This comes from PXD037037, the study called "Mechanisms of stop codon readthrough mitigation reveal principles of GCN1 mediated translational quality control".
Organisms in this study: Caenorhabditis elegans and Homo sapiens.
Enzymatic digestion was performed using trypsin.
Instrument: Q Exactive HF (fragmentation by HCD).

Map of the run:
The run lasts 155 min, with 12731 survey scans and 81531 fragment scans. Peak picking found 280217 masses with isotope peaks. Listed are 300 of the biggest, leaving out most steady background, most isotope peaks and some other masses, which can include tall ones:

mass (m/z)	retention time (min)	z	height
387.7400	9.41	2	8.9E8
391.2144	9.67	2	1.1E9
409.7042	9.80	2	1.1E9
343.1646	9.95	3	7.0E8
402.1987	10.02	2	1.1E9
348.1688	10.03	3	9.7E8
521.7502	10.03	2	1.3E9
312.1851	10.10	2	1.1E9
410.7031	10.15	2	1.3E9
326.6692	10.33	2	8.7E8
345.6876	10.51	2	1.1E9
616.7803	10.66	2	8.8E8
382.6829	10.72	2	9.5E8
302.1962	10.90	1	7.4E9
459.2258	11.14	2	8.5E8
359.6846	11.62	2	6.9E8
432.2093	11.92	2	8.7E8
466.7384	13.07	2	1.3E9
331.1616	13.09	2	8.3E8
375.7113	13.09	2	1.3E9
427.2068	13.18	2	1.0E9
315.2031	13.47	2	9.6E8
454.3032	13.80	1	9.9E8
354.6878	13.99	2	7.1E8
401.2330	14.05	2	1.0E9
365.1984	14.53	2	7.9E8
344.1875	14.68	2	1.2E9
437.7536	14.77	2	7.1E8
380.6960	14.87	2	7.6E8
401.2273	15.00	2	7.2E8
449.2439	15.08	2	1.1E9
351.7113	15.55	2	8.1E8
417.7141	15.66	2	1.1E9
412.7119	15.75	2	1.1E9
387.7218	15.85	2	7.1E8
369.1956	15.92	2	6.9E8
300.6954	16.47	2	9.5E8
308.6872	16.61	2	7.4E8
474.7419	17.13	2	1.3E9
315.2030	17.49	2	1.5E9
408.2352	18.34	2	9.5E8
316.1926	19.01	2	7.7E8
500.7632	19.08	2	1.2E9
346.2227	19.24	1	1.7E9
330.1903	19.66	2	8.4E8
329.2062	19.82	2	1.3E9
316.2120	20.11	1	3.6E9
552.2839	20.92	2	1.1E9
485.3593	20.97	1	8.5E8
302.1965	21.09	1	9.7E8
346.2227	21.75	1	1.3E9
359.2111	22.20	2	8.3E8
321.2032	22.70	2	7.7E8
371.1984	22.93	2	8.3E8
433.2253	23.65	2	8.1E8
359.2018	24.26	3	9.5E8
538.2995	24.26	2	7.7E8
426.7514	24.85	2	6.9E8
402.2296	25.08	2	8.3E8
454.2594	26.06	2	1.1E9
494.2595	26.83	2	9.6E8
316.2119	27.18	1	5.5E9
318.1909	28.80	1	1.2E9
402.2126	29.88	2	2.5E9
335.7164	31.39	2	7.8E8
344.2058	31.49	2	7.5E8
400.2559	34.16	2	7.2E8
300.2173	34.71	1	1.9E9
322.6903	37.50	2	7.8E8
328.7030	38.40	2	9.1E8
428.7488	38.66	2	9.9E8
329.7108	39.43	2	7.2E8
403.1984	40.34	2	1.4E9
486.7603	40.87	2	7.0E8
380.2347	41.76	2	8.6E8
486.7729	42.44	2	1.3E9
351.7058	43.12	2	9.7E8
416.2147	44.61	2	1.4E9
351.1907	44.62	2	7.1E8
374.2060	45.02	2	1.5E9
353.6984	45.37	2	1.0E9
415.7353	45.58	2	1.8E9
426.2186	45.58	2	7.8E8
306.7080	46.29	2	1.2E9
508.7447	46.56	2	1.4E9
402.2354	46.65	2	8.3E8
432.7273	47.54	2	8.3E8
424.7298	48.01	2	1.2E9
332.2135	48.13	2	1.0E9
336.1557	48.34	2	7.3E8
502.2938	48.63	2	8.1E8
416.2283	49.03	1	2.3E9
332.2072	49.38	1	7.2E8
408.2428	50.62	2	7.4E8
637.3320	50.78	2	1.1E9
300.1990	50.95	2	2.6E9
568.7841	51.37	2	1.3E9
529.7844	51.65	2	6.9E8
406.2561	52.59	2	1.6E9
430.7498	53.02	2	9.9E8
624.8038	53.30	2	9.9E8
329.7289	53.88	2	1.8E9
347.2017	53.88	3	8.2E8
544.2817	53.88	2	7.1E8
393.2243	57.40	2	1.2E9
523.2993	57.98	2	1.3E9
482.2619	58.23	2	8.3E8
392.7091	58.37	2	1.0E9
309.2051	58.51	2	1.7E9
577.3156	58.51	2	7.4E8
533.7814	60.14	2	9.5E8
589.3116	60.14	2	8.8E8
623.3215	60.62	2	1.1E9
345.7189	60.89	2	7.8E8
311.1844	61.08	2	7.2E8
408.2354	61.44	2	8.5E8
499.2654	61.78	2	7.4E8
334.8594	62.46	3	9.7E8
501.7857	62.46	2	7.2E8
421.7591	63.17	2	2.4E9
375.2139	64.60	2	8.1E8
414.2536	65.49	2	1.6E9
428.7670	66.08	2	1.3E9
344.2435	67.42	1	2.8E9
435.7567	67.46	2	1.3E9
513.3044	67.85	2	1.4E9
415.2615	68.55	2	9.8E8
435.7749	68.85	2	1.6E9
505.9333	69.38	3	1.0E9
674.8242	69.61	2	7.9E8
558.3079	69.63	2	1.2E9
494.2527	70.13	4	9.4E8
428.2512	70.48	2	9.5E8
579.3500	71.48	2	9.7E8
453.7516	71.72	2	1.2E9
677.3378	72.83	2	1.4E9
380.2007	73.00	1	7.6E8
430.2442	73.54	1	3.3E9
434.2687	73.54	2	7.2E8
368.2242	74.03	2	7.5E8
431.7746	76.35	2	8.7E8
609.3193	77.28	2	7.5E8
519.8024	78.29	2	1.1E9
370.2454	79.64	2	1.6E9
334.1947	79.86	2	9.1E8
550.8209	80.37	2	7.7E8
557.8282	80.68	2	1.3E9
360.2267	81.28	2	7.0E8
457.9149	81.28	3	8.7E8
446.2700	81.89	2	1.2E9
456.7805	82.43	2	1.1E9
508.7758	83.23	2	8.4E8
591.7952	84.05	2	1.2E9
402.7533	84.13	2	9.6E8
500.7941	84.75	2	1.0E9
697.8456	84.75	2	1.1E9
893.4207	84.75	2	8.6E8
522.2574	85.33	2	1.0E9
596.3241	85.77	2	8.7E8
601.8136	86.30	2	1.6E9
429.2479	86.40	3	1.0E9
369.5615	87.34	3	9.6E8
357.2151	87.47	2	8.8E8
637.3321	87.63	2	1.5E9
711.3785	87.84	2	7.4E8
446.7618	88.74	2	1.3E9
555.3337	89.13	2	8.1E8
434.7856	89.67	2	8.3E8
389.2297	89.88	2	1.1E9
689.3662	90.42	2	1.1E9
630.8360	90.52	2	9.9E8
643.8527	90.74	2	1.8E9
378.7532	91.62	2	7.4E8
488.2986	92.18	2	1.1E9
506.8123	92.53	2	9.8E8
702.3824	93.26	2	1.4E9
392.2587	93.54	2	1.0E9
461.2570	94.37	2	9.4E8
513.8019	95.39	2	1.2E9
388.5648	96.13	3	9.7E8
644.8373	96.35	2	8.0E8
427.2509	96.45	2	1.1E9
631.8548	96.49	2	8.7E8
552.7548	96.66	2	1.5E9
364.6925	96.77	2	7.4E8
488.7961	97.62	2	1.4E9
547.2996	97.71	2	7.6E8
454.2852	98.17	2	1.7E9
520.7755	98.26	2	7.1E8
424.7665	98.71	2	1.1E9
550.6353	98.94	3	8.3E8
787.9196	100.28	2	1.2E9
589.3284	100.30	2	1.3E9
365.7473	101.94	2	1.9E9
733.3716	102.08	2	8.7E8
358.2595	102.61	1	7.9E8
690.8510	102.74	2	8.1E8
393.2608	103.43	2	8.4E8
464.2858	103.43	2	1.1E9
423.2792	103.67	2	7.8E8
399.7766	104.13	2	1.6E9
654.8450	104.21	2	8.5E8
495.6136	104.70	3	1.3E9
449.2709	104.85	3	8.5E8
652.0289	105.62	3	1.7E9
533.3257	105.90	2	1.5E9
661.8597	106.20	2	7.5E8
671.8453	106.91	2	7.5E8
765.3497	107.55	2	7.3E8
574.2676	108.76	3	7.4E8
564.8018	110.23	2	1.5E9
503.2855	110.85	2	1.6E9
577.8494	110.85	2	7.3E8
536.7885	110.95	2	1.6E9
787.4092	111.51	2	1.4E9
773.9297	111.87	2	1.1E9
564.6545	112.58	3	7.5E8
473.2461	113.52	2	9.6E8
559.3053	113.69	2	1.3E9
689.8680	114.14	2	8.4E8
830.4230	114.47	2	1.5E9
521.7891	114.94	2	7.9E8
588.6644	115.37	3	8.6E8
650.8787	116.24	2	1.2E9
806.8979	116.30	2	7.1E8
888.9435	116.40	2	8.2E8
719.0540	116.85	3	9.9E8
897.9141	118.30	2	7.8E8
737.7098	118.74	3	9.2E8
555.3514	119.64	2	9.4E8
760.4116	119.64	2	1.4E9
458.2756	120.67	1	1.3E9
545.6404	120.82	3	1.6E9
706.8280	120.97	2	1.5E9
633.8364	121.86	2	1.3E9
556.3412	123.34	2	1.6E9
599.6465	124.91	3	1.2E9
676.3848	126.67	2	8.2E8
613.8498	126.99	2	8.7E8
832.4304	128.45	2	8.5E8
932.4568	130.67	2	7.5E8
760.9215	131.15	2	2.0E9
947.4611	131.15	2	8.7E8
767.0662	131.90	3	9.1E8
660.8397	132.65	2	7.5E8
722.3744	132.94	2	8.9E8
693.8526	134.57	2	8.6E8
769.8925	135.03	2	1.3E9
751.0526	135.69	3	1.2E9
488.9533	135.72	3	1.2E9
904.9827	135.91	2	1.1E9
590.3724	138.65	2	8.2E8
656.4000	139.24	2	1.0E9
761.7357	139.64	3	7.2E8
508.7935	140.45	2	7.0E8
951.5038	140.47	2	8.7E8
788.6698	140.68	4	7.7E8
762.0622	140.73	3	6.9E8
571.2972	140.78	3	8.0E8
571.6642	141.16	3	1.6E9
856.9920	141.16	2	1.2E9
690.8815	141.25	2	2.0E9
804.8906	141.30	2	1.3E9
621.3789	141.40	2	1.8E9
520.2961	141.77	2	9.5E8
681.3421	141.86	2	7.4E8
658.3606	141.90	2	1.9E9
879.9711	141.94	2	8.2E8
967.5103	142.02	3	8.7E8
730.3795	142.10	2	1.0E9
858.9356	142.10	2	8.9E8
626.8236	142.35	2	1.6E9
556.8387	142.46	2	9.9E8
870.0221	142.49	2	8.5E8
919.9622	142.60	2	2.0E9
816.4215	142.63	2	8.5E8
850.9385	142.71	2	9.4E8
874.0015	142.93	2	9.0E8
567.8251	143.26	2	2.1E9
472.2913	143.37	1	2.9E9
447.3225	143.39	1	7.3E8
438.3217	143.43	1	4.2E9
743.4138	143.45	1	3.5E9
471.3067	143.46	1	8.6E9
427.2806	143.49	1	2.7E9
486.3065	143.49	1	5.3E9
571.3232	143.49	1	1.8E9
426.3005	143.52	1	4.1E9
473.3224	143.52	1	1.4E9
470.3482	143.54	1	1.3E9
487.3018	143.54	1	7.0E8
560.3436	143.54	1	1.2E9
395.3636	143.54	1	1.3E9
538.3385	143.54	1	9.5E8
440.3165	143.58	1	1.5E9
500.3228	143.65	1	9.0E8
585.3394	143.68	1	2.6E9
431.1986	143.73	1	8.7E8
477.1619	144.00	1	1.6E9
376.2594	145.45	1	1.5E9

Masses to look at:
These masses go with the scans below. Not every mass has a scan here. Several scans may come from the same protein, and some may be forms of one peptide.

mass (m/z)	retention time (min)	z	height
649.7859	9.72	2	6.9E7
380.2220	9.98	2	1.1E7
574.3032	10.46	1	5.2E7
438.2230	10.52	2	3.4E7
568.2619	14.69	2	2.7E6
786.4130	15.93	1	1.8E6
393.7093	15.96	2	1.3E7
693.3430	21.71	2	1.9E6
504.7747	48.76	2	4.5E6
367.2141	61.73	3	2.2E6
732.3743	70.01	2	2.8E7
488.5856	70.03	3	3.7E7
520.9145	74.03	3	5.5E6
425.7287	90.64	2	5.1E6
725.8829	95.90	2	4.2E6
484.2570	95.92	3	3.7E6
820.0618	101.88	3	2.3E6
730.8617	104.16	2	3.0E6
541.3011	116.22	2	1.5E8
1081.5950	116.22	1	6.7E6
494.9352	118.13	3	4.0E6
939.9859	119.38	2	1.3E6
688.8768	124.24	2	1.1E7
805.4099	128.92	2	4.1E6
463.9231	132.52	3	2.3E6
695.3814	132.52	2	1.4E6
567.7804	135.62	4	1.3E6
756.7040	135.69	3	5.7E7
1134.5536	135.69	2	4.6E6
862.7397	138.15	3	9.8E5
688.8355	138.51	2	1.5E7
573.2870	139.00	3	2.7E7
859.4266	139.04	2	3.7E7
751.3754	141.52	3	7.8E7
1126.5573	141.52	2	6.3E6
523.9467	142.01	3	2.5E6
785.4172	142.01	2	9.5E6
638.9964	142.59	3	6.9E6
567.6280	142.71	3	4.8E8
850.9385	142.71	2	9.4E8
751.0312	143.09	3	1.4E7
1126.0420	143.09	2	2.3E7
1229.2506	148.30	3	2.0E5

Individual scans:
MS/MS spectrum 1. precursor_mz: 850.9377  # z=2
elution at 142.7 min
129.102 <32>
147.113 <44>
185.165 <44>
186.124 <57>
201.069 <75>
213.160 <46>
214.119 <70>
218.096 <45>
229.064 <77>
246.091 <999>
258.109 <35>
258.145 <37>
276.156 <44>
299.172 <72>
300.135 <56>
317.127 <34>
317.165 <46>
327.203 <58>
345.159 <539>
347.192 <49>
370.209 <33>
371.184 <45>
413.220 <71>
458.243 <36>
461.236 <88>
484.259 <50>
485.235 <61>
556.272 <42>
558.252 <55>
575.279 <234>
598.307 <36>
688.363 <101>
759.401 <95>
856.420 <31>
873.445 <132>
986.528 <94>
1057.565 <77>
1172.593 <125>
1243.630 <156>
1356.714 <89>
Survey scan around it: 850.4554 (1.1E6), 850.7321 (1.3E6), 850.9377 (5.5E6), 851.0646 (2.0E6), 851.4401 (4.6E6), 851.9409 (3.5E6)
Proposed sequence: MNVLADALNAINNAEK, probability 0.99
Protein: Ribosomal Protein, Small subunit (rps-15a, O17218)
Marked peaks:
147.113 y1
276.156 y2
347.192 y3
461.236 y4
575.279 y5
688.363 y6
759.401 y7
873.445 y8
986.528 y9
1057.565 y10
1172.593 y11
1243.630 y12
1356.714 y13
246.091 b2
345.159 b3
458.243 b4
129.102 y1-18
258.145 y2-18
558.252 y5-17
856.420 y8-17
229.064 b2-17
218.096 a2
317.165 a3
185.165 int. VL-28
186.124 int. NV-28
213.160 int. VL
214.119 int. NV
258.109 int. ADA
299.172 int. ALN
327.203 int. NVL
370.209 int. ALNA

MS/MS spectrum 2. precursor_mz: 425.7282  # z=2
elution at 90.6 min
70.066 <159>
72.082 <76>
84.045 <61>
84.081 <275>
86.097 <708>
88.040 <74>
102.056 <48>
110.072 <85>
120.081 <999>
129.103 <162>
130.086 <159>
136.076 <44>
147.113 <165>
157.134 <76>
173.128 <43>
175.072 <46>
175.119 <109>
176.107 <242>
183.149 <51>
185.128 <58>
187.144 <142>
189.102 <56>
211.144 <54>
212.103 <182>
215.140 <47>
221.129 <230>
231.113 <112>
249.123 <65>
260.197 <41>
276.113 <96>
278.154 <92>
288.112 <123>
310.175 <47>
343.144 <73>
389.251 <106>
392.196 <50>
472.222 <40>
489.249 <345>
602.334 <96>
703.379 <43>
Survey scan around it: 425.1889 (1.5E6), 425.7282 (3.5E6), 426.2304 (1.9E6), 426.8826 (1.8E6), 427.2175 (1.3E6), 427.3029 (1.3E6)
Proposed sequence: FTLPNMK, probability 0.99
Protein: Thioredoxin-related transmembrane protein 2 homolog (C35D10.10, Q18484)
Marked peaks:
147.113 y1
278.154 y2
392.196 y3
489.249 y4
602.334 y5
703.379 y6
249.123 b2
129.103 y1-18
130.086 y1-17
472.222 y4-17
231.113 b2-18
221.129 a2
183.149 int. LP-28
187.144 int. TL-28
211.144 int. LP
212.103 int. PN
215.140 int. TL
343.144 int. PNM
70.066 imm(P)
84.081 imm(K-17)
86.097 imm(L/I)
120.081 imm(F)

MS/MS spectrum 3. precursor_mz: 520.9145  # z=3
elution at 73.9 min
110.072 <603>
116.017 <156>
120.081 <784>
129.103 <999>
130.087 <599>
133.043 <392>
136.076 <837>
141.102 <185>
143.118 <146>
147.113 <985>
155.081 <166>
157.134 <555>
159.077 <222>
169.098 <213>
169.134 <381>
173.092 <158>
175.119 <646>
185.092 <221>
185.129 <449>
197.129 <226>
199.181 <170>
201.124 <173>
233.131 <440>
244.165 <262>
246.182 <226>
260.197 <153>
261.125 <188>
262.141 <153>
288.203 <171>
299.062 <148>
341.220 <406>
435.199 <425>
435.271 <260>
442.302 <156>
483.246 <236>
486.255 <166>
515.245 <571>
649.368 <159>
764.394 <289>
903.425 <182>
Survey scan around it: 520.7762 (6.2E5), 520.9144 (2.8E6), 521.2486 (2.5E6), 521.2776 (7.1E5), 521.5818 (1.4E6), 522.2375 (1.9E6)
Proposed sequence: no confident match

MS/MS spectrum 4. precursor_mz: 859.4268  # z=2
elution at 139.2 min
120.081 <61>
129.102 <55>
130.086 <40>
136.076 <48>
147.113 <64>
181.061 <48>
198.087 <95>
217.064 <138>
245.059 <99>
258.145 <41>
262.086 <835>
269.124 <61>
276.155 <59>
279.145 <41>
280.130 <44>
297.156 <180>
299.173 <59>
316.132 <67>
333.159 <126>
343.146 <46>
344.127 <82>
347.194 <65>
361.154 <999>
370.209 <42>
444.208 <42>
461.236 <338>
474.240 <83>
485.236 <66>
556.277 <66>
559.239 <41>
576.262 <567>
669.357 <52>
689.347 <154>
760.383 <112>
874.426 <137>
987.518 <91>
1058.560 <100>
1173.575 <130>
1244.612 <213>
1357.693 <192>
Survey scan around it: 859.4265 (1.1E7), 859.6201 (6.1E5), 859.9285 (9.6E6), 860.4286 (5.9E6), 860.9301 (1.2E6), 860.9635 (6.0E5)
Against scan 1, the neutral mass is about 16.98 Da heavier. Shared peaks include that scan's y1, y2, y3 and y4.
Proposed sequence: M[+15.9949]NVLADALNAIN[+0.9840]NAEK, probability 0.98
Protein: Ribosomal Protein, Small subunit (rps-15a, O17218)
Marked peaks:
147.113 y1
276.155 y2
347.194 y3
461.236 y4
576.262 y5
689.347 y6
760.383 y7
874.426 y8
987.518 y9
1173.575 y11
1244.612 y12
1357.693 y13
262.086 b2
361.154 b3
474.240 b4
129.102 y1-18
130.086 y1-17
258.145 y2-18
444.208 y4-17
559.239 y5-17
198.087 b2-64
245.059 b2-17
297.156 b3-64
343.146 b3-18
344.127 b3-17
333.159 a3
299.173 int. ALN
370.209 int. ALNA

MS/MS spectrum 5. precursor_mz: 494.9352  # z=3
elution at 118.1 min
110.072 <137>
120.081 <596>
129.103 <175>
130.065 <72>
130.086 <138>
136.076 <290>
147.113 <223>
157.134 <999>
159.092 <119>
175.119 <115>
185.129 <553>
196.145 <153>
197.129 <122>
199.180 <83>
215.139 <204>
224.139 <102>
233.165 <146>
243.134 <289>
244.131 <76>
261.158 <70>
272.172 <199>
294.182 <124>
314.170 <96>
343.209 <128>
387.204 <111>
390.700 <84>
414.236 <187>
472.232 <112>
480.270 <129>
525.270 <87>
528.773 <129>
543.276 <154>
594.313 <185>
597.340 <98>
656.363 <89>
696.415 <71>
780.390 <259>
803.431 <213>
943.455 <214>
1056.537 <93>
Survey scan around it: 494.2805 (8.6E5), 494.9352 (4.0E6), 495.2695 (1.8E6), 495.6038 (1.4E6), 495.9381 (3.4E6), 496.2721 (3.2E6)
Proposed sequence: IALELYWNHAPR, probability 0.99
Protein: Peptidyl-prolyl cis-trans isomerase (cyn-12, Q18445)
Marked peaks:
175.119 y1
272.172 y2
343.209 y3
480.270 y4
594.313 y5
780.390 y6
390.700 y6^2+
943.455 y7
472.232 y7^2+
1056.537 y8
528.773 y8^2+
185.129 b2
157.134 a2
215.139 int. LE-28
243.134 int. LE
314.170 int. ALE
110.072 imm(H)
136.076 imm(Y)
159.092 imm(W)

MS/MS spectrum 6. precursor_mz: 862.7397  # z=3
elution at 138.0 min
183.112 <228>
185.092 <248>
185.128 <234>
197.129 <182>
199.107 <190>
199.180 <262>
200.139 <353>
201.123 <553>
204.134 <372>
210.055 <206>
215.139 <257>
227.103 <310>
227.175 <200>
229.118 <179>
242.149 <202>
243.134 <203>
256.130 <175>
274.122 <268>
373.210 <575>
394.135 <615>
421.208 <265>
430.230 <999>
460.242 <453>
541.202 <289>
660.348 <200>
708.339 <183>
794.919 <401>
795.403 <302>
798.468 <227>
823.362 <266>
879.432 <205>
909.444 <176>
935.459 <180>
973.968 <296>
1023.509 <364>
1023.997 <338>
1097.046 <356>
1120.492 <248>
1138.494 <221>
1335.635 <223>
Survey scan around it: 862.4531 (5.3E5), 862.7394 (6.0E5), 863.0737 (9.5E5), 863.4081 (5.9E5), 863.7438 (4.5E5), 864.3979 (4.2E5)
Proposed sequence: KFDSMVDIDSIEAAEM[+15.9949]QSISPEK, probability 0.90
Protein: Xylosyltransferase sqv-6 (sqv-6, Q965Q8)
Marked peaks:
373.210 y3
460.242 y4
660.348 y6
935.459 y8
1335.635 y12
708.339 b6
823.362 b7
1138.494 b10
1120.492 b10-18

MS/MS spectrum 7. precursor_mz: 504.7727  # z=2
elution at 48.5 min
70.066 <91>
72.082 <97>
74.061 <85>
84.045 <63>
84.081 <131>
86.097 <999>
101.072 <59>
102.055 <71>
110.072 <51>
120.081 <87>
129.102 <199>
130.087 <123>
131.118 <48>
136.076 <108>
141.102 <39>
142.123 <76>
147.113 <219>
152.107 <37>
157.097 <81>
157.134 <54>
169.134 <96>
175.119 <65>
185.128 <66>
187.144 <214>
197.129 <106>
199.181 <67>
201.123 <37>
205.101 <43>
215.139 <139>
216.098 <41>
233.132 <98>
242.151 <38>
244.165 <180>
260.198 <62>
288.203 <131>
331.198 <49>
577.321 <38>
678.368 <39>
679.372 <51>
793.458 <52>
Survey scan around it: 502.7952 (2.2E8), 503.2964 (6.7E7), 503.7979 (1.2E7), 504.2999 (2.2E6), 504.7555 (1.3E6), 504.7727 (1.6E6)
Proposed sequence: IAATFSSPSK, probability 0.55
Protein: Serine/threonine-protein phosphatase 4 regulatory subunit 1 (ppfr-1, G5ECH5), if the peptide is right
Marked peaks:
147.113 y1
331.198 y3
185.128 b2
129.102 y1-18
130.087 y1-17
157.134 a2
70.066 imm(P)
74.061 imm(T)
84.081 imm(K-17)
86.097 imm(L/I)
120.081 imm(F)

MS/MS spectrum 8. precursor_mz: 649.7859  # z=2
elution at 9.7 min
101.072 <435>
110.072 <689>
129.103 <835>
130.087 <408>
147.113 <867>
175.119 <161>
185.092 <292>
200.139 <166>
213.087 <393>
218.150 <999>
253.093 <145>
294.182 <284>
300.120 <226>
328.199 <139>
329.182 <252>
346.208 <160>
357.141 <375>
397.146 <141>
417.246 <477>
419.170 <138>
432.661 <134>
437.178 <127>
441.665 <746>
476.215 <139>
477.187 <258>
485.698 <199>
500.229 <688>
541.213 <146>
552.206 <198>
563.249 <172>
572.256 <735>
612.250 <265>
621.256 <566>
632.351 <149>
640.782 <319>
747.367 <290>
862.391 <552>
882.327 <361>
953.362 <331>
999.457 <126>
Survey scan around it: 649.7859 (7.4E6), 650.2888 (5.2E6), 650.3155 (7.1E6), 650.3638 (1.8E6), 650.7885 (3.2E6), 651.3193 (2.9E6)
Proposed sequence: no reliable match

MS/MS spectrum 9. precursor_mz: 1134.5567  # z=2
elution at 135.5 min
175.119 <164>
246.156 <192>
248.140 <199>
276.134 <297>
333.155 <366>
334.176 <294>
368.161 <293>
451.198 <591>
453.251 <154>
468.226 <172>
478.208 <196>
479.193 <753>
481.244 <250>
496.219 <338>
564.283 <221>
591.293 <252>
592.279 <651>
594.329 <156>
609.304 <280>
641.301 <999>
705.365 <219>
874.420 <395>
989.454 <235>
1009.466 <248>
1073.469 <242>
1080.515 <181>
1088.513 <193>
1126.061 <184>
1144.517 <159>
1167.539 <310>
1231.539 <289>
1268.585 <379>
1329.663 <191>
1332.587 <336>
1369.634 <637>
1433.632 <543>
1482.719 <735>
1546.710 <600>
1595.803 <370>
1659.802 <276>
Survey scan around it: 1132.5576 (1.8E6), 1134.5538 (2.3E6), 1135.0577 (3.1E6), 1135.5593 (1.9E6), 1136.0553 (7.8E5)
Proposed sequence: QFGYLILTTSAGIM[+15.9949]DHEEAR, probability 0.99
Protein: Ribosomal Protein, Small subunit (rps-15a, O17218)
Marked peaks:
175.119 y1
246.156 y2
641.301 y5
1073.469 y9
1231.539 y11
1332.587 y12
1433.632 y13
1546.710 y14
1659.802 y15
276.134 b2
333.155 b3
496.219 b4
609.304 b5
1009.466 y9-64
1167.539 y11-64
1268.585 y12-64
1369.634 y13-64
1482.719 y14-64
1595.803 y15-64
478.208 b4-18
479.193 b4-17
591.293 b5-18
592.279 b5-17
705.365 b6-17
874.420 b16-17^2+
248.140 a2
468.226 a4
334.176 int. GYL
368.161 int. FGY
481.244 int. FGYL

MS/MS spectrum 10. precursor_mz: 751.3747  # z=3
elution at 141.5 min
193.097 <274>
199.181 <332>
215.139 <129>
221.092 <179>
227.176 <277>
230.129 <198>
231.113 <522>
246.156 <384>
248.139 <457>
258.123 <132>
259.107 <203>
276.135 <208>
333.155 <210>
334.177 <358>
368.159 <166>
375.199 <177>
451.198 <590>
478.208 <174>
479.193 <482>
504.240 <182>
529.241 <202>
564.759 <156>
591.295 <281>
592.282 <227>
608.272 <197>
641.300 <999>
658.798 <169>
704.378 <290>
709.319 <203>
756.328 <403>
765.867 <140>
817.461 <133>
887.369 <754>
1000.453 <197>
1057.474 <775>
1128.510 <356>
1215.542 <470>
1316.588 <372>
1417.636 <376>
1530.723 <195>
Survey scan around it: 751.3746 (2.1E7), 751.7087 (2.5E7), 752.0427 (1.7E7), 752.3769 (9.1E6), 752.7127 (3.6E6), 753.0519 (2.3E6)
Compared with scan 9, this peptide measures about 16.00 Da lighter. The peaks in common include that scan's b2, b3, y2 and y5. Moved by the same mass: scan 9's y9 to 1057.474, y11 to 1215.542, y12 to 1316.588, y13 to 1417.636, y14 to 1530.723.
Proposed sequence: QFGYLILTTSAGIMDHEEAR, probability 0.99
Protein: Ribosomal Protein, Small subunit (rps-15a, O17218)
Marked peaks:
246.156 y2
375.199 y3
504.240 y4
641.300 y5
756.328 y6
887.369 y7
1000.453 y8
1057.474 y9
529.241 y9^2+
1128.510 y10
564.759 y10^2+
1215.542 y11
608.272 y11^2+
1316.588 y12
658.798 y12^2+
1417.636 y13
709.319 y13^2+
1530.723 y14
765.867 y14^2+
276.135 b2
333.155 b3
258.123 b2-18
259.107 b2-17
478.208 b4-18
479.193 b4-17
591.295 b5-18
592.282 b5-17
704.378 b6-18
817.461 b7-18
248.139 a2
193.097 int. GY-28
199.181 int. LI-28
215.139 int. LT
221.092 int. GY
227.176 int. LI
334.177 int. GYL
368.159 int. FGY

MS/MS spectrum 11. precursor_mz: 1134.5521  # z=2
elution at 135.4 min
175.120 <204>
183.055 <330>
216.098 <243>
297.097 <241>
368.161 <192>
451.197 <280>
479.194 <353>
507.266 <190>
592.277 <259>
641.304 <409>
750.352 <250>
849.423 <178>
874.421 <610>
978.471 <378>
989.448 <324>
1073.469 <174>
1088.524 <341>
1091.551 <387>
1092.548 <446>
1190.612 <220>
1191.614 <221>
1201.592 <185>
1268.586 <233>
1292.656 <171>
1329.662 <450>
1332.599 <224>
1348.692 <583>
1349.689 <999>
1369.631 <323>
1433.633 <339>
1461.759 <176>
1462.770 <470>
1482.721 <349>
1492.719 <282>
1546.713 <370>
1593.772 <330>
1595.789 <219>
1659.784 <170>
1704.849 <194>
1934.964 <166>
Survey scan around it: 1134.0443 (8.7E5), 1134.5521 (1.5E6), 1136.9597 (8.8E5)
The same precursor as scan 9 and at about the same time. Shared peaks include scan 9's y1, y5, y9, y12, y13, y14 and y15.
Proposed sequence: QFGYLILTTSAGIM[+15.9949]DHEEAR, probability 0.90
Protein: Ribosomal Protein, Small subunit (rps-15a, O17218)
Marked peaks:
175.120 y1
641.304 y5
1073.469 y9
1332.599 y12
1433.633 y13
1546.713 y14
1659.784 y15
1268.586 y12-64
1369.631 y13-64
1482.721 y14-64
479.194 b4-17
592.277 b5-17
1348.692 b13-17
874.421 b16-17^2+
216.098 int. SAG
368.161 int. FGY

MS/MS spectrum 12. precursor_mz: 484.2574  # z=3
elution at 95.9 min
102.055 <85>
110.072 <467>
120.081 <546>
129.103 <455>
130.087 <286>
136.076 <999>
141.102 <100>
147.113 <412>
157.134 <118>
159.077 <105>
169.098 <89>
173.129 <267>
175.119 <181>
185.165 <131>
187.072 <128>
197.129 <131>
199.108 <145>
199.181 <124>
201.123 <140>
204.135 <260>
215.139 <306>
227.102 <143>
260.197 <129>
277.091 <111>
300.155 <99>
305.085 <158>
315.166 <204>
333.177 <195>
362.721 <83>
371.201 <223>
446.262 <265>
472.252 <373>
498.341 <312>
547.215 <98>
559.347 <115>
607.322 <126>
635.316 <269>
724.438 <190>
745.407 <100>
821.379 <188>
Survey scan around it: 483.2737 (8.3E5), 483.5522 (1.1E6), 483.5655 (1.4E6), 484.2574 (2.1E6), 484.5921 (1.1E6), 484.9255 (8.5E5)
Proposed sequence: RVDTYAN[+0.9840]ALLEGK, probability 0.99
Protein: KASH (Klarsicht/ANC-1/Syne Homology) Domain Protein (kdp-1, Q95PZ1)
Marked peaks:
147.113 y1
204.135 y2
333.177 y3
446.262 y4
559.347 y5
745.407 y7
371.201 b3
472.252 b4
635.316 b5
821.379 b7
129.103 y1-18
130.087 y1-17
315.166 y3-18
607.322 a5
159.077 int. AN[+0.9840]-28
187.072 int. AN[+0.9840]
300.155 int. N[+0.9840]AL
102.055 imm(E)
136.076 imm(Y)

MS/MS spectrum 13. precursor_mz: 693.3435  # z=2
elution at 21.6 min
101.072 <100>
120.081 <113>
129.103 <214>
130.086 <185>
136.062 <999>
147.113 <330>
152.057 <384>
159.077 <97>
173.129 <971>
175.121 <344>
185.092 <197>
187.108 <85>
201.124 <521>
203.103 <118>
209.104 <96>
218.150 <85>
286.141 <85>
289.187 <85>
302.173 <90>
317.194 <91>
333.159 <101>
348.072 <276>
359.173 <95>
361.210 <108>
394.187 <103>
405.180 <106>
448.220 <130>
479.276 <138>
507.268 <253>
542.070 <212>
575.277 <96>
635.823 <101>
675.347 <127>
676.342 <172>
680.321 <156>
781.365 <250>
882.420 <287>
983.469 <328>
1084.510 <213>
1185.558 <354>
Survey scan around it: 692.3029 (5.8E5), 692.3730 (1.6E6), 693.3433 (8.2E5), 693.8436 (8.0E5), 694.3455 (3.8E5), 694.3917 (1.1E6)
Proposed sequence: TVTTTTTSTETSR, probability 0.99
Protein: Uncharacterized protein (C10B5.3, O16319)
Marked peaks:
175.121 y1
680.321 y6
781.365 y7
882.420 y8
983.469 y9
1084.510 y10
1185.558 y11
201.124 b2
302.173 b3
575.277 y5-18
173.129 a2
185.092 int. TT-18
203.103 int. TT

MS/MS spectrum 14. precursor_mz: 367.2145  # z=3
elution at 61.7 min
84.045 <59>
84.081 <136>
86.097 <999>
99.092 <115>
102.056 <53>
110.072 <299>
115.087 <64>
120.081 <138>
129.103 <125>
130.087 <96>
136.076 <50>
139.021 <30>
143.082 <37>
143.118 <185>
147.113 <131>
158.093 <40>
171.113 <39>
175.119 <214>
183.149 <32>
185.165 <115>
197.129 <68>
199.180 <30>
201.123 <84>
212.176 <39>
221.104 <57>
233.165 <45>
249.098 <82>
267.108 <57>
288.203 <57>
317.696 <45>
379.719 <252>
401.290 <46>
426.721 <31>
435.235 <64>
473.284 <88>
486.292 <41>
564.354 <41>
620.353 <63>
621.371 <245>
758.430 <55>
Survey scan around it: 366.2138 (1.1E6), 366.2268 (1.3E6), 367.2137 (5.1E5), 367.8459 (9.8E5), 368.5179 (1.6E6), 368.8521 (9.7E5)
Proposed sequence: LVEHGYLLR, probability 0.99
Protein: Xylosyltransferase sqv-6 (sqv-6, Q965Q8)
Marked peaks:
175.119 y1
288.203 y2
401.290 y3
564.354 y4
621.371 y5
758.430 y6
379.719 y6^2+
158.093 y1-17
435.235 y7-18^2+
185.165 a2
249.098 int. EH-18
267.108 int. EH
84.045 imm(E-18)
86.097 imm(L/I)
102.056 imm(E)
110.072 imm(H)
136.076 imm(Y)

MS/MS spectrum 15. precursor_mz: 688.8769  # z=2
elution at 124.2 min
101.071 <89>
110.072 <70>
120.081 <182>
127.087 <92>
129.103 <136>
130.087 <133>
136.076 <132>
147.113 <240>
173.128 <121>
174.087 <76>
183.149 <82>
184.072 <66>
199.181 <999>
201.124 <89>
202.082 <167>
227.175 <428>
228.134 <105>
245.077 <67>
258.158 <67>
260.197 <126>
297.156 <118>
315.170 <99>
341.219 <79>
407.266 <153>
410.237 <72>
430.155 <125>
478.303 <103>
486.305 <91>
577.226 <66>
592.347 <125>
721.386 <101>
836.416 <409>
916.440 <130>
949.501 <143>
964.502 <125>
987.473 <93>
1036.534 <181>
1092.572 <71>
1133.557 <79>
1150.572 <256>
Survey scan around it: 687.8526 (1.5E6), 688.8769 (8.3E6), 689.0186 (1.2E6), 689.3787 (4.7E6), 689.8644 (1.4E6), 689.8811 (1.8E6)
Proposed sequence: LLNSIDENAFLK, probability 0.99
Protein: CUB_2 domain-containing protein (hpo-6, Q95Y17)
Marked peaks:
147.113 y1
260.197 y2
407.266 y3
478.303 y4
592.347 y5
721.386 y6
836.416 y7
949.501 y8
1036.534 y9
1150.572 y10
227.175 b2
341.219 b3
129.103 y1-18
130.087 y1-17
1133.557 y10-17
410.237 b4-18
199.181 a2
173.128 int. SI-28
174.087 int. NS-28
184.072 int. NS-18
201.124 int. SI
202.082 int. NS
228.134 int. LN
245.077 int. DE
430.155 int. DENA
120.081 imm(F)

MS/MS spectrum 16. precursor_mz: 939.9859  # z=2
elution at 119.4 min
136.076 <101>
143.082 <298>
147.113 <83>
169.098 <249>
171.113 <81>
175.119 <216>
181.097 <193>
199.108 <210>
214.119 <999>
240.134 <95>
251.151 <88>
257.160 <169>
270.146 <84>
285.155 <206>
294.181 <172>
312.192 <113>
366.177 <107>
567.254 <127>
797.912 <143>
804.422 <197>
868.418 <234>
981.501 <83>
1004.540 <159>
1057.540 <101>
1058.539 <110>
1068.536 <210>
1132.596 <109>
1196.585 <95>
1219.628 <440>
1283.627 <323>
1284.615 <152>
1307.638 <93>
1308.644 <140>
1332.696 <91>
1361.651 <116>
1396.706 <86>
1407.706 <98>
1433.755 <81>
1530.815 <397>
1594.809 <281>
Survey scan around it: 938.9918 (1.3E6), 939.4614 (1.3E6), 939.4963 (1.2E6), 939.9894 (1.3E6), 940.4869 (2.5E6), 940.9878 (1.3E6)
Proposed sequence: AAAAPTISQSISTLTSGM[+15.9949]R, probability 0.99
Protein: Sigma non-opioid intracellular receptor 1 (CELE_W08F4.3, O02109)
Marked peaks:
175.119 y1
567.254 y5
868.418 y8
981.501 y9
1068.536 y10
1196.585 y11
1283.627 y12
1396.706 y13
1594.809 y15
797.912 y15^2+
143.082 b2
214.119 b3
285.155 b4
804.422 y8-64
1004.540 y10-64
1132.596 y11-64
1219.628 y12-64
1433.755 y14-64
1530.815 y15-64
257.160 a4
169.098 int. AP
171.113 int. PT-28
181.097 int. PT-18
199.108 int. PT
240.134 int. AAP
270.146 int. APT
294.181 int. PTI-18
312.192 int. PTI

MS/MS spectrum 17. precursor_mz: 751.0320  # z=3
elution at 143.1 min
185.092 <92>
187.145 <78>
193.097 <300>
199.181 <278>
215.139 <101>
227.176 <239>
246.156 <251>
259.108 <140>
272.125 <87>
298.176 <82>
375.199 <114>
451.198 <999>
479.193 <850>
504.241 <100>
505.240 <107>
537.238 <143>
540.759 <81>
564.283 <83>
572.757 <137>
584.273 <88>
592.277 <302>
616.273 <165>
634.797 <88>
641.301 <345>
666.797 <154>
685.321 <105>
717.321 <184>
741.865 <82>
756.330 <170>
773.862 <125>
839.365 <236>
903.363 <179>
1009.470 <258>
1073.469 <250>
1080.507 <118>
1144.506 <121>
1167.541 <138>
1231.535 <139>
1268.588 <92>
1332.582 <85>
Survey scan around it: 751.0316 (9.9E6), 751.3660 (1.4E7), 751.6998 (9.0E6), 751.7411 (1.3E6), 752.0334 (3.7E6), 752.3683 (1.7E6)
Relative to scan 11, the neutral mass is about 17.02 Da lighter. Shared peaks include scan 11's y5, y9 and y12.
Proposed sequence: [-17.0265]-QFGYLILTTSAGIM[+15.9949]DHEEAR, probability 0.99
Protein: Ribosomal Protein, Small subunit (rps-15a, O17218)
Marked peaks:
246.156 y2
375.199 y3
504.241 y4
641.301 y5
756.330 y6
903.363 y7
1073.469 y9
537.238 y9^2+
1144.506 y10
572.757 y10^2+
1231.535 y11
616.273 y11^2+
1332.582 y12
666.797 y12^2+
717.321 y13^2+
773.862 y14^2+
259.108 b2
479.193 b4
592.277 b5
839.365 y7-64
1009.470 y9-64
505.240 y9-64^2+
1080.507 y10-64
540.759 y10-64^2+
1167.541 y11-64
584.273 y11-64^2+
1268.588 y12-64
634.797 y12-64^2+
685.321 y13-64^2+
741.865 y14-64^2+
451.198 a4
564.283 a5
187.145 int. LT-28
199.181 int. LI-28
215.139 int. LT
227.176 int. LI

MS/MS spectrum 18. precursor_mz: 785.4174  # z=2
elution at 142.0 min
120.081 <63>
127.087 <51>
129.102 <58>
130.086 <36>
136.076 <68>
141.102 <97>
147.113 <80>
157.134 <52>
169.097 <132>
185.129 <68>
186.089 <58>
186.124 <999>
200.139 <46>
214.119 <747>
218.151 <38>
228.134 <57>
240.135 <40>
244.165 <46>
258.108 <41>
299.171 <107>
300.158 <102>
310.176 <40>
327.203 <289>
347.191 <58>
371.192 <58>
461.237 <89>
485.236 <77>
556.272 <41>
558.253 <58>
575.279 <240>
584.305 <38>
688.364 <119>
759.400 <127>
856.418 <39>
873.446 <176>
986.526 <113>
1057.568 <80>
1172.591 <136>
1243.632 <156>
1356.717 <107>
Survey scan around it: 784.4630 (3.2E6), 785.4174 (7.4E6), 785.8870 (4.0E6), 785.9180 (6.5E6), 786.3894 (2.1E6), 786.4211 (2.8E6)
Compared with scan 1, the neutral mass is about 131.04 Da lighter. Recurring here: that scan's y6, y7, y8, y9, y10, y11, y12 and y13. Moved by the same mass: that scan's b3 to 214.119 (b2 here), b4 to 327.203 (b3 here).
Proposed sequence: NVLADALNAINNAEK, probability 0.98
Protein: Ribosomal Protein, Small subunit (rps-15a, O17218)
Marked peaks:
147.113 y1
347.191 y3
461.237 y4
575.279 y5
688.364 y6
759.400 y7
873.446 y8
986.526 y9
1057.568 y10
1172.591 y11
1243.632 y12
1356.717 y13
214.119 b2
327.203 b3
584.305 b6
129.102 y1-18
130.086 y1-17
558.253 y5-17
856.418 y8-17
310.176 b3-17
186.124 a2
157.134 int. LA-28
185.129 int. LA
186.089 int. NA
200.139 int. LN-28
228.134 int. LN
258.108 int. ADA
299.171 int. ALN
300.158 int. LAD
371.192 int. LADA

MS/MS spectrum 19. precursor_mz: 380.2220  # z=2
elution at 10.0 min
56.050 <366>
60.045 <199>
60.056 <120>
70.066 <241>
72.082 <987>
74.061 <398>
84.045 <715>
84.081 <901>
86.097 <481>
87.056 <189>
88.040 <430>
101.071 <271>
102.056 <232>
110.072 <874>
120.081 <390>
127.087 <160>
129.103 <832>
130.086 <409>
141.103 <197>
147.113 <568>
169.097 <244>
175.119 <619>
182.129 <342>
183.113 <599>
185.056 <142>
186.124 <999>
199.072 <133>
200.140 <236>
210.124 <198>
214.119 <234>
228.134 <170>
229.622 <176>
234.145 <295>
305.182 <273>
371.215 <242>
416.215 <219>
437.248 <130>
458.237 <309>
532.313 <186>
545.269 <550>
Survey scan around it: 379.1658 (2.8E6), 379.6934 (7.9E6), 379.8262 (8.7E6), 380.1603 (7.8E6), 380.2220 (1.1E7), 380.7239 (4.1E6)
Proposed sequence: QVVQASK, probability 0.95
Protein: Brix domain-containing protein ZK795.3 (ZK795.3, O62518)
Marked peaks:
147.113 y1
234.145 y2
305.182 y3
532.313 y5
228.134 b2
129.103 y1-18
130.086 y1-17
416.215 y4-17
210.124 b2-18
437.248 b4-18
101.071 a1
200.140 a2
371.215 prec-18^2+
60.045 imm(S)
72.082 imm(V)
84.045 imm(Q-17)
84.081 imm(K-17)

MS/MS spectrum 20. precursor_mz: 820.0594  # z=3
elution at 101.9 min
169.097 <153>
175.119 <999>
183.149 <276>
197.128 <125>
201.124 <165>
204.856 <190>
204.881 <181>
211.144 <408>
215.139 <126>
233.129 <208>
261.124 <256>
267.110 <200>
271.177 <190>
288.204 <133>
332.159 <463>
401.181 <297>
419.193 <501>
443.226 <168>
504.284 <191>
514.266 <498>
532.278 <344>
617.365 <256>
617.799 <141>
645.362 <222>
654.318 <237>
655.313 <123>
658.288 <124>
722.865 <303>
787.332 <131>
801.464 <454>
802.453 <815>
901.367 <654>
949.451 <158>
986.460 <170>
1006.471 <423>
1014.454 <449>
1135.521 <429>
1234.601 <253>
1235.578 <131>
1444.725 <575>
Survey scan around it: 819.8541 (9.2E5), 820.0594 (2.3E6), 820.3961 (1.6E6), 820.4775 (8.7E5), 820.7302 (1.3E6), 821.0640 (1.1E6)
Proposed sequence: HEYLDENIPLVEGGC[+57.0215]DSNLRK, probability 0.99
Protein: formate--tetrahydrofolate ligase (CELE_K07E3.4, Q21284)
Marked peaks:
617.365 y5
949.451 y8
1006.471 y9
1135.521 y10
1234.601 y11
617.799 y11^2+
1444.725 y13
722.865 y13^2+
267.110 b2
658.288 b5
787.332 b6
901.367 b7
1014.454 b8
986.460 a8

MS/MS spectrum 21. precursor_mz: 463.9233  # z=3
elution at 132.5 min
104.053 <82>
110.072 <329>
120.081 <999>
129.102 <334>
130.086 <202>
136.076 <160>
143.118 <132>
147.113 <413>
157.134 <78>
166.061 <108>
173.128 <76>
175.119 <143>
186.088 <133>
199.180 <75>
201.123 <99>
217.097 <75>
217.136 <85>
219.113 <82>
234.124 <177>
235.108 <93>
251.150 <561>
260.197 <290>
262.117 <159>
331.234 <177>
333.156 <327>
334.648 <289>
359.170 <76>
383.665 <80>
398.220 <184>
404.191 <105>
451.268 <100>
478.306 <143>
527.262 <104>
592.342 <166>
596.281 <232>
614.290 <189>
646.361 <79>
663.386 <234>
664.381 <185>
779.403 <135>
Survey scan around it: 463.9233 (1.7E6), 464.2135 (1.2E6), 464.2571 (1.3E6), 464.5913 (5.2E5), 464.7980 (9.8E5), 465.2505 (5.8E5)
Proposed sequence: LHFESLANFALK, probability 0.99
Protein: Xylosyltransferase sqv-6 (sqv-6, Q965Q8)
Marked peaks:
147.113 y1
260.197 y2
331.234 y3
478.306 y4
592.342 y5
663.386 y6
251.150 b2
398.220 b3
527.262 b4
614.290 b5
129.102 y1-18
130.086 y1-17
646.361 y6-17
596.281 b5-18
173.128 int. SL-28
186.088 int. AN
201.123 int. SL
219.113 int. FA
234.124 int. NF-28
262.117 int. NF
333.156 int. ANF
404.191 int. ANFA
110.072 imm(H)
120.081 imm(F)

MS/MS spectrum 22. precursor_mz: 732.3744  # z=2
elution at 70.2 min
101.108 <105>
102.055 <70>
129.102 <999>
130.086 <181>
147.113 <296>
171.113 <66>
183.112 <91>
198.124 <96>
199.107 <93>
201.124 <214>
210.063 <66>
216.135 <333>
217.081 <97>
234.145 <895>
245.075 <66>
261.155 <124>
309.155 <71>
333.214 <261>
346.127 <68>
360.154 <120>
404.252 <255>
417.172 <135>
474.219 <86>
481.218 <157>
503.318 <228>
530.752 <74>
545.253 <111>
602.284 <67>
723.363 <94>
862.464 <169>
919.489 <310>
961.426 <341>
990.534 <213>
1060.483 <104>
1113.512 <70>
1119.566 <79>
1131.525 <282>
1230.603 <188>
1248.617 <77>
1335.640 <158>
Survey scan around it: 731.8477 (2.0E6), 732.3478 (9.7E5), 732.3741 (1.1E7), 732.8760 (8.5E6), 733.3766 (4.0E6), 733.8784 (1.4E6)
Proposed sequence: KSEEAGPFDVAVSK, probability 0.99
Protein: KASH (Klarsicht/ANC-1/Syne Homology) Domain Protein (kdp-1, Q95PZ1)
Marked peaks:
147.113 y1
234.145 y2
333.214 y3
404.252 y4
503.318 y5
862.464 y8
919.489 y9
990.534 y10
1119.566 y11
1248.617 y12
1335.640 y13
216.135 b2
474.219 b4
545.253 b5
602.284 b6
961.426 b9
481.218 b9^2+
1060.483 b10
530.752 b10^2+
1131.525 b11
1230.603 b12
129.102 y1-18
130.086 y1-17
198.124 b2-18
199.107 b2-17
1113.512 b11-18
101.108 a1
723.363 prec-18^2+
171.113 int. VA
217.081 int. SE
346.127 int. SEE
360.154 int. PFD
102.055 imm(E)

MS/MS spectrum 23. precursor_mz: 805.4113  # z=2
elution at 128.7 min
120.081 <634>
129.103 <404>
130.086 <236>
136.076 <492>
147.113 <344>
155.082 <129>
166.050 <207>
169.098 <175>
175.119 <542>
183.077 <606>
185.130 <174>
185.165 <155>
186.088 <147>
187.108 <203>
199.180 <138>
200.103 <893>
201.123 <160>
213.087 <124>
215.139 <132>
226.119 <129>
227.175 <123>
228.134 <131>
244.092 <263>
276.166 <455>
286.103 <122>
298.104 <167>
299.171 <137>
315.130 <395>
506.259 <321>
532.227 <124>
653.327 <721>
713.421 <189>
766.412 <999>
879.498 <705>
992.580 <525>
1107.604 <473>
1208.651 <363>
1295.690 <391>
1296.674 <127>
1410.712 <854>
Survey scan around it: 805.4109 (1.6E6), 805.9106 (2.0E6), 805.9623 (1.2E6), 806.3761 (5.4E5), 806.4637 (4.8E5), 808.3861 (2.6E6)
Proposed sequence: AQDSTDLIIFTETR, probability 0.99
Protein: Brix domain-containing protein ZK795.3 (ZK795.3, O62518)
Marked peaks:
175.119 y1
276.166 y2
506.259 y4
653.327 y5
766.412 y6
879.498 y7
992.580 y8
1107.604 y9
1208.651 y10
1295.690 y11
1410.712 y12
200.103 b2
315.130 b3
183.077 b2-17
298.104 b3-17
199.180 int. LI-28
227.175 int. LI
244.092 int. QD
120.081 imm(F)

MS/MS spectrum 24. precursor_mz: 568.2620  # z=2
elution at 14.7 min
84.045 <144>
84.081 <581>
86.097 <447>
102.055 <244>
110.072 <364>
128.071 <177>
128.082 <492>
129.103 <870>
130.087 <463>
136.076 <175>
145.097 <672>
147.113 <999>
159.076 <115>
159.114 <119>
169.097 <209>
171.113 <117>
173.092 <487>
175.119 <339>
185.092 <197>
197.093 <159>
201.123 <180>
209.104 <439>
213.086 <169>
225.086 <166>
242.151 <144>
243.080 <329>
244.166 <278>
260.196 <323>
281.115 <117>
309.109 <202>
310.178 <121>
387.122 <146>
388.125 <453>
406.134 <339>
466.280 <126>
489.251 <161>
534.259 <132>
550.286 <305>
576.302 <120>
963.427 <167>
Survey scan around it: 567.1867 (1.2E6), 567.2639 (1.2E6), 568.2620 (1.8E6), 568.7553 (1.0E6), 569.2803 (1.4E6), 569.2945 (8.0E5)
Proposed sequence: TAEEESENVK, probability 0.65
Protein: Serine/threonine-protein phosphatase 4 regulatory subunit 1 (ppfr-1, G5ECH5), if the peptide is right
Marked peaks:
147.113 y1
576.302 y5
963.427 y8
173.092 b2
129.103 y1-18
130.087 y1-17
145.097 a2
84.045 imm(E-18)
84.081 imm(K-17)
102.055 imm(E)

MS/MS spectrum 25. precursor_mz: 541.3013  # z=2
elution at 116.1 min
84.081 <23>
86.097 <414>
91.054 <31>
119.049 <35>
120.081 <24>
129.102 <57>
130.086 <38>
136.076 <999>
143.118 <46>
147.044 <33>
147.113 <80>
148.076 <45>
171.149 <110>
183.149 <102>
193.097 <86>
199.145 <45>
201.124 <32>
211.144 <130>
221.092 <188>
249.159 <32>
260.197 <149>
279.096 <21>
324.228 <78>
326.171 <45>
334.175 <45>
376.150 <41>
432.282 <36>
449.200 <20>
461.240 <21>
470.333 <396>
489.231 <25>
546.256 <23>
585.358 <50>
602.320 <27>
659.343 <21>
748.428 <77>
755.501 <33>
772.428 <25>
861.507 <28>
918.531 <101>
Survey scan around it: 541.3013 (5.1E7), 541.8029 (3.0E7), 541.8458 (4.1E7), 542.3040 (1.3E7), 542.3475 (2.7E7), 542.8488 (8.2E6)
Proposed sequence: YGLYDPILK, probability 0.99
Protein: KASH (Klarsicht/ANC-1/Syne Homology) Domain Protein (kdp-1, Q95PZ1)
Marked peaks:
147.113 y1
260.197 y2
470.333 y4
585.358 y5
748.428 y6
861.507 y7
918.531 y8
221.092 b2
334.175 b3
129.102 y1-18
130.086 y1-17
193.097 a2
183.149 int. PI-28
211.144 int. PI
279.096 int. YD
324.228 int. PIL
326.171 int. DPI
376.150 int. YDP
449.200 int. GLYD
489.231 int. LYDP
84.081 imm(K-17)
86.097 imm(L/I)
136.076 imm(Y)

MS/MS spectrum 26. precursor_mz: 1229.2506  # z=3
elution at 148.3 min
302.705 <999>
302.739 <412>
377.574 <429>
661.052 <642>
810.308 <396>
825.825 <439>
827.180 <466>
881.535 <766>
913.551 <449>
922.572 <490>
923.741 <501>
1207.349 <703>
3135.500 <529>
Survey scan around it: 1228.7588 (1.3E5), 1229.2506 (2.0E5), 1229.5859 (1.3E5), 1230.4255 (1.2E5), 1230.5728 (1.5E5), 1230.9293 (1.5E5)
Proposed sequence: TYYFC[+57.0215]TDTGKEMELWMKAM[+15.9949]LDAALVQTEPVK, probability 0.20; alternatively TYYFC[+57.0215]TDTGKEMELWM[+15.9949]KAMLDAALVQTEPVK, probability 0.15; alternatively TYYFC[+57.0215]TDTGKEM[+15.9949]ELWMKAMLDAALVQTEPVK, probability 0.10
Localization is not certain.
Protein: Pleckstrin homology domain-containing family A member 5 (PLEKHA5, Q9HAU0, Homo sapiens), if the peptide is right
Marked peaks (top candidate):
913.551 y8

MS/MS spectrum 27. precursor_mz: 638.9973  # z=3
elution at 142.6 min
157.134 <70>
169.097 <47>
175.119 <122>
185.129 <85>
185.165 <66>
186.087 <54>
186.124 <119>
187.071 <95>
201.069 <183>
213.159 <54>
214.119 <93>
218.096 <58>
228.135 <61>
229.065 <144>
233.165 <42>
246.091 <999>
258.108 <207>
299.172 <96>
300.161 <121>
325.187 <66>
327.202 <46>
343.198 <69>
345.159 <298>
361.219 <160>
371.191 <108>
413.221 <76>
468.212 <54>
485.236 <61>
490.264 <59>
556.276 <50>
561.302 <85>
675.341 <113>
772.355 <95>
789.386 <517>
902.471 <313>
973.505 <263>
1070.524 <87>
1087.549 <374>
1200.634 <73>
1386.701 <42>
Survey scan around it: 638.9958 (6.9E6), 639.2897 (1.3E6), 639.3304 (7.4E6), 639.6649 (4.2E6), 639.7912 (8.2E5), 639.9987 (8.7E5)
Compared with scan 1, this peptide measures about 214.11 Da heavier. The peaks in common include that scan's b2 and b3. Shifted by that mass: that scan's y1 to 361.219 (y2 here), y2 to 490.264 (y3 here), y3 to 561.302 (y4 here), y4 to 675.341 (y5 here), y5 to 789.386 (y6 here).
Proposed sequence: MNVLADALNAINNAEK[+58.0055]R, probability 0.75
Protein: Ribosomal Protein, Small subunit (rps-15a, O17218), if the peptide is right
Marked peaks:
175.119 y1
361.219 y2
490.264 y3
561.302 y4
675.341 y5
789.386 y6
902.471 y7
973.505 y8
1087.549 y9
1200.634 y10
1386.701 y12
246.091 b2
345.159 b3
772.355 y6-17
1070.524 y9-17
229.065 b2-17
218.096 a2
157.134 int. LA-28
185.129 int. LA
185.165 int. VL-28
186.087 int. NA
186.124 int. NV-28
187.071 int. AD
213.159 int. VL
214.119 int. NV
228.135 int. LN
258.108 int. ADA
299.172 int. ALN
327.202 int. NVL
371.191 int. LADA

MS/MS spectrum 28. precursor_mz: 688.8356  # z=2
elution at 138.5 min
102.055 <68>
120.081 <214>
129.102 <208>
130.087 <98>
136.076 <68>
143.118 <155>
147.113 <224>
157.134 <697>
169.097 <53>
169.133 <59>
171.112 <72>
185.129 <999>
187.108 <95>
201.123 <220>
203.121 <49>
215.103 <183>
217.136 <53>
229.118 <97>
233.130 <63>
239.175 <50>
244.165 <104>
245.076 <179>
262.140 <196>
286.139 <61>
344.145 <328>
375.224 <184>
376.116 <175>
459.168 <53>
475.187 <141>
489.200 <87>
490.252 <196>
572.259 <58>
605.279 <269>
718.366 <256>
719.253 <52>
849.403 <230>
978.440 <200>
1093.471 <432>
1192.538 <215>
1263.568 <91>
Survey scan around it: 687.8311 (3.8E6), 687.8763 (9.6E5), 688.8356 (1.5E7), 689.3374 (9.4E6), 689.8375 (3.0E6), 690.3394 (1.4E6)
Proposed sequence: LAVDEMIDDLDK, probability 0.99
Protein: FAM161 homolog famh-136 (famh-136, P30629)
Marked peaks:
147.113 y1
262.140 y2
375.224 y3
490.252 y4
605.279 y5
718.366 y6
849.403 y7
978.440 y8
1093.471 y9
1192.538 y10
1263.568 y11
185.129 b2
129.102 y1-18
130.087 y1-17
157.134 a2
143.118 int. AV-28
171.112 int. AV
187.108 int. VD-28
201.123 int. ID-28
215.103 int. VD
229.118 int. ID
245.076 int. DE
286.139 int. AVD
344.145 int. VDE
376.116 int. DEM
475.187 int. VDEM
489.200 int. DEMI
102.055 imm(E)

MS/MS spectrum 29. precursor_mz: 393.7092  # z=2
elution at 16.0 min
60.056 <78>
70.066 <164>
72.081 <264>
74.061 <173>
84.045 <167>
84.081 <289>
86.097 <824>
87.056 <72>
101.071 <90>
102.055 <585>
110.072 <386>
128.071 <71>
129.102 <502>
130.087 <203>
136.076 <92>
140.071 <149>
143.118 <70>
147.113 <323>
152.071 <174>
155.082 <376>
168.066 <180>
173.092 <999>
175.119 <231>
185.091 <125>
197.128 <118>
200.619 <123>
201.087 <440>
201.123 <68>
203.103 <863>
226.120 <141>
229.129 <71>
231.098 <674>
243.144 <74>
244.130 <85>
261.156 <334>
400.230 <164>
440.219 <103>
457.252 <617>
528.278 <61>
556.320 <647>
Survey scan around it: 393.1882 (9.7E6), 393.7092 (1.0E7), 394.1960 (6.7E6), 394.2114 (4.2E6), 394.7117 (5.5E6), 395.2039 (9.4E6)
Proposed sequence: TEVGPAGR, probability 0.95
Protein: Cuticle collagen 14 (col-14, P18834)
Marked peaks:
175.119 y1
400.230 y4
200.619 y4^2+
457.252 y5
229.129 y5^2+
556.320 y6
231.098 b2
74.061 a1
203.103 a2
226.120 int. GPA
70.066 imm(P)
72.081 imm(V)
84.045 imm(E-18)
102.055 imm(E)

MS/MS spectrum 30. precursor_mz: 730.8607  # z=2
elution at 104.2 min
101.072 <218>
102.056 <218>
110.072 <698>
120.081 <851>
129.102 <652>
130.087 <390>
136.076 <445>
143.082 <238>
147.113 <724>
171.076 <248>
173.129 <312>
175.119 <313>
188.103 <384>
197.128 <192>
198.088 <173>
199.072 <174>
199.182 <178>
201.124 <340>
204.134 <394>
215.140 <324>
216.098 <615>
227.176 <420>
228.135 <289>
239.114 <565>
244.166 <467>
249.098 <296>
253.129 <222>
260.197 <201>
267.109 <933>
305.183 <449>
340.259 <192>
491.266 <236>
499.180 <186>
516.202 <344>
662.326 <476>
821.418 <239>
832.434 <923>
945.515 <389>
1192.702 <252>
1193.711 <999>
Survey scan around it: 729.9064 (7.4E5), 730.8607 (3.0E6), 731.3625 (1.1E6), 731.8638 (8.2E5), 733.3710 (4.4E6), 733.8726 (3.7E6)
Proposed sequence: NTDNALGLGNWTGK, probability 0.99
Protein: Regulator of chromosome condensation (ran-3, Q18211)
Marked peaks:
147.113 y1
204.134 y2
305.183 y3
491.266 y4
662.326 y6
832.434 y8
945.515 y9
216.098 b2
516.202 b5
129.102 y1-18
130.087 y1-17
198.088 b2-18
199.072 b2-17
499.180 b5-17
188.103 a2
228.135 int. GLG

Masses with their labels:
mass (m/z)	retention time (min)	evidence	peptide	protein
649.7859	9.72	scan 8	unassigned	-
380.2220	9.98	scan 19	QVVQASK	ZK795.3
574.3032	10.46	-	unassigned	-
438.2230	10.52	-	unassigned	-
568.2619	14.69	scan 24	TAEEESENVK (uncertain)	ppfr-1, if the peptide is right
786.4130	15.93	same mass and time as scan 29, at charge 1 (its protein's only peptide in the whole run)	TEVGPAGR	col-14 (rests on one peptide)
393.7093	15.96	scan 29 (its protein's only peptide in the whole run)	TEVGPAGR	col-14 (rests on one peptide)
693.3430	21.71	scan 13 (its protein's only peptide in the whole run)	TVTTTTTSTETSR	C10B5.3 (rests on one peptide)
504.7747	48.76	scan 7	IAATFSSPSK (uncertain)	ppfr-1, if the peptide is right
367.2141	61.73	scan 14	LVEHGYLLR	sqv-6
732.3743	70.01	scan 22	KSEEAGPFDVAVSK	kdp-1
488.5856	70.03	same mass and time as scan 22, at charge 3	KSEEAGPFDVAVSK	kdp-1
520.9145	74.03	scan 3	unassigned	-
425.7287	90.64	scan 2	FTLPNMK	C35D10.10
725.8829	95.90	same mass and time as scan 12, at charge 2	RVDTYAN[+0.9840]ALLEGK	kdp-1
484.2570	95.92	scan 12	RVDTYAN[+0.9840]ALLEGK	kdp-1
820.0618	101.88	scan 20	HEYLDENIPLVEGGC[+57.0215]DSNLRK	formate--tetrahydrofolate ligase (Q21284)
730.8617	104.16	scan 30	NTDNALGLGNWTGK	ran-3
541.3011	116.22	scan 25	YGLYDPILK	kdp-1
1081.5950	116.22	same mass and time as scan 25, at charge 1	YGLYDPILK	kdp-1
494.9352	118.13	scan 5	IALELYWNHAPR	cyn-12
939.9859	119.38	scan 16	AAAAPTISQSISTLTSGM[+15.9949]R	Sigma non-opioid intracellular receptor 1 (O02109)
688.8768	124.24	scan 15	LLNSIDENAFLK	hpo-6
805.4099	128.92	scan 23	AQDSTDLIIFTETR	ZK795.3
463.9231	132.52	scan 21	LHFESLANFALK	sqv-6
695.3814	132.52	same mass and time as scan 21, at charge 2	LHFESLANFALK	sqv-6
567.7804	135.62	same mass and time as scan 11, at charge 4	QFGYLILTTSAGIM[+15.9949]DHEEAR	rps-15a
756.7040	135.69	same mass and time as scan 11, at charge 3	QFGYLILTTSAGIM[+15.9949]DHEEAR	rps-15a
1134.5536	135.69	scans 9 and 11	QFGYLILTTSAGIM[+15.9949]DHEEAR	rps-15a
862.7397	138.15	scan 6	KFDSMVDIDSIEAAEM[+15.9949]QSISPEK	sqv-6
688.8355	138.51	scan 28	LAVDEMIDDLDK	famh-136
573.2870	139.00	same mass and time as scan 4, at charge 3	M[+15.9949]NVLADALNAIN[+0.9840]NAEK	rps-15a
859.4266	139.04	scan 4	M[+15.9949]NVLADALNAIN[+0.9840]NAEK	rps-15a
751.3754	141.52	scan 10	QFGYLILTTSAGIMDHEEAR	rps-15a
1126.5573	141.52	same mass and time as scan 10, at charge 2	QFGYLILTTSAGIMDHEEAR	rps-15a
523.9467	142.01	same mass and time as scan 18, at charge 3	NVLADALNAINNAEK	rps-15a
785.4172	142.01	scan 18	NVLADALNAINNAEK	rps-15a
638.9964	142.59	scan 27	MNVLADALNAINNAEK[+58.0055]R (uncertain)	rps-15a, if the peptide is right
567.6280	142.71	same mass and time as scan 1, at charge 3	MNVLADALNAINNAEK	rps-15a
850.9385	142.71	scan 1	MNVLADALNAINNAEK	rps-15a
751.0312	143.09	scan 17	[-17.0265]-QFGYLILTTSAGIM[+15.9949]DHEEAR	rps-15a
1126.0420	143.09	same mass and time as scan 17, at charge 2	[-17.0265]-QFGYLILTTSAGIM[+15.9949]DHEEAR	rps-15a
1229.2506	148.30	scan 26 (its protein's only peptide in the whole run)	TYYFC[+57.0215]TDTGKEMELWMKAM[+15.9949]LDAALVQTEPVK (only a guess)	PLEKHA5, if the peptide is right (rests on one peptide)

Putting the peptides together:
- Scans 1, 4, 9, 10, 11, 17 and 18: 3 peptides of Ribosomal Protein, Small subunit (rps-15a, O17218). These scans cover residues 4-19 and 98-117 of its 130 residues. Scan 27 may belong here too.
- Scans 6, 14 and 21: 3 peptides of Xylosyltransferase sqv-6 (sqv-6, Q965Q8). These scans cover residues 506-528, 553-564 and 622-630 of its 806 residues.
- Scans 12, 22 and 25: 3 peptides of KASH (Klarsicht/ANC-1/Syne Homology) Domain Protein (kdp-1, Q95PZ1). These scans cover residues 72-80 and 82-108 of its 145 residues.
- Scans 19 and 23: 2 peptides of Brix domain-containing protein ZK795.3 (ZK795.3, O62518). These scans cover residues 118-138 of its 292 residues.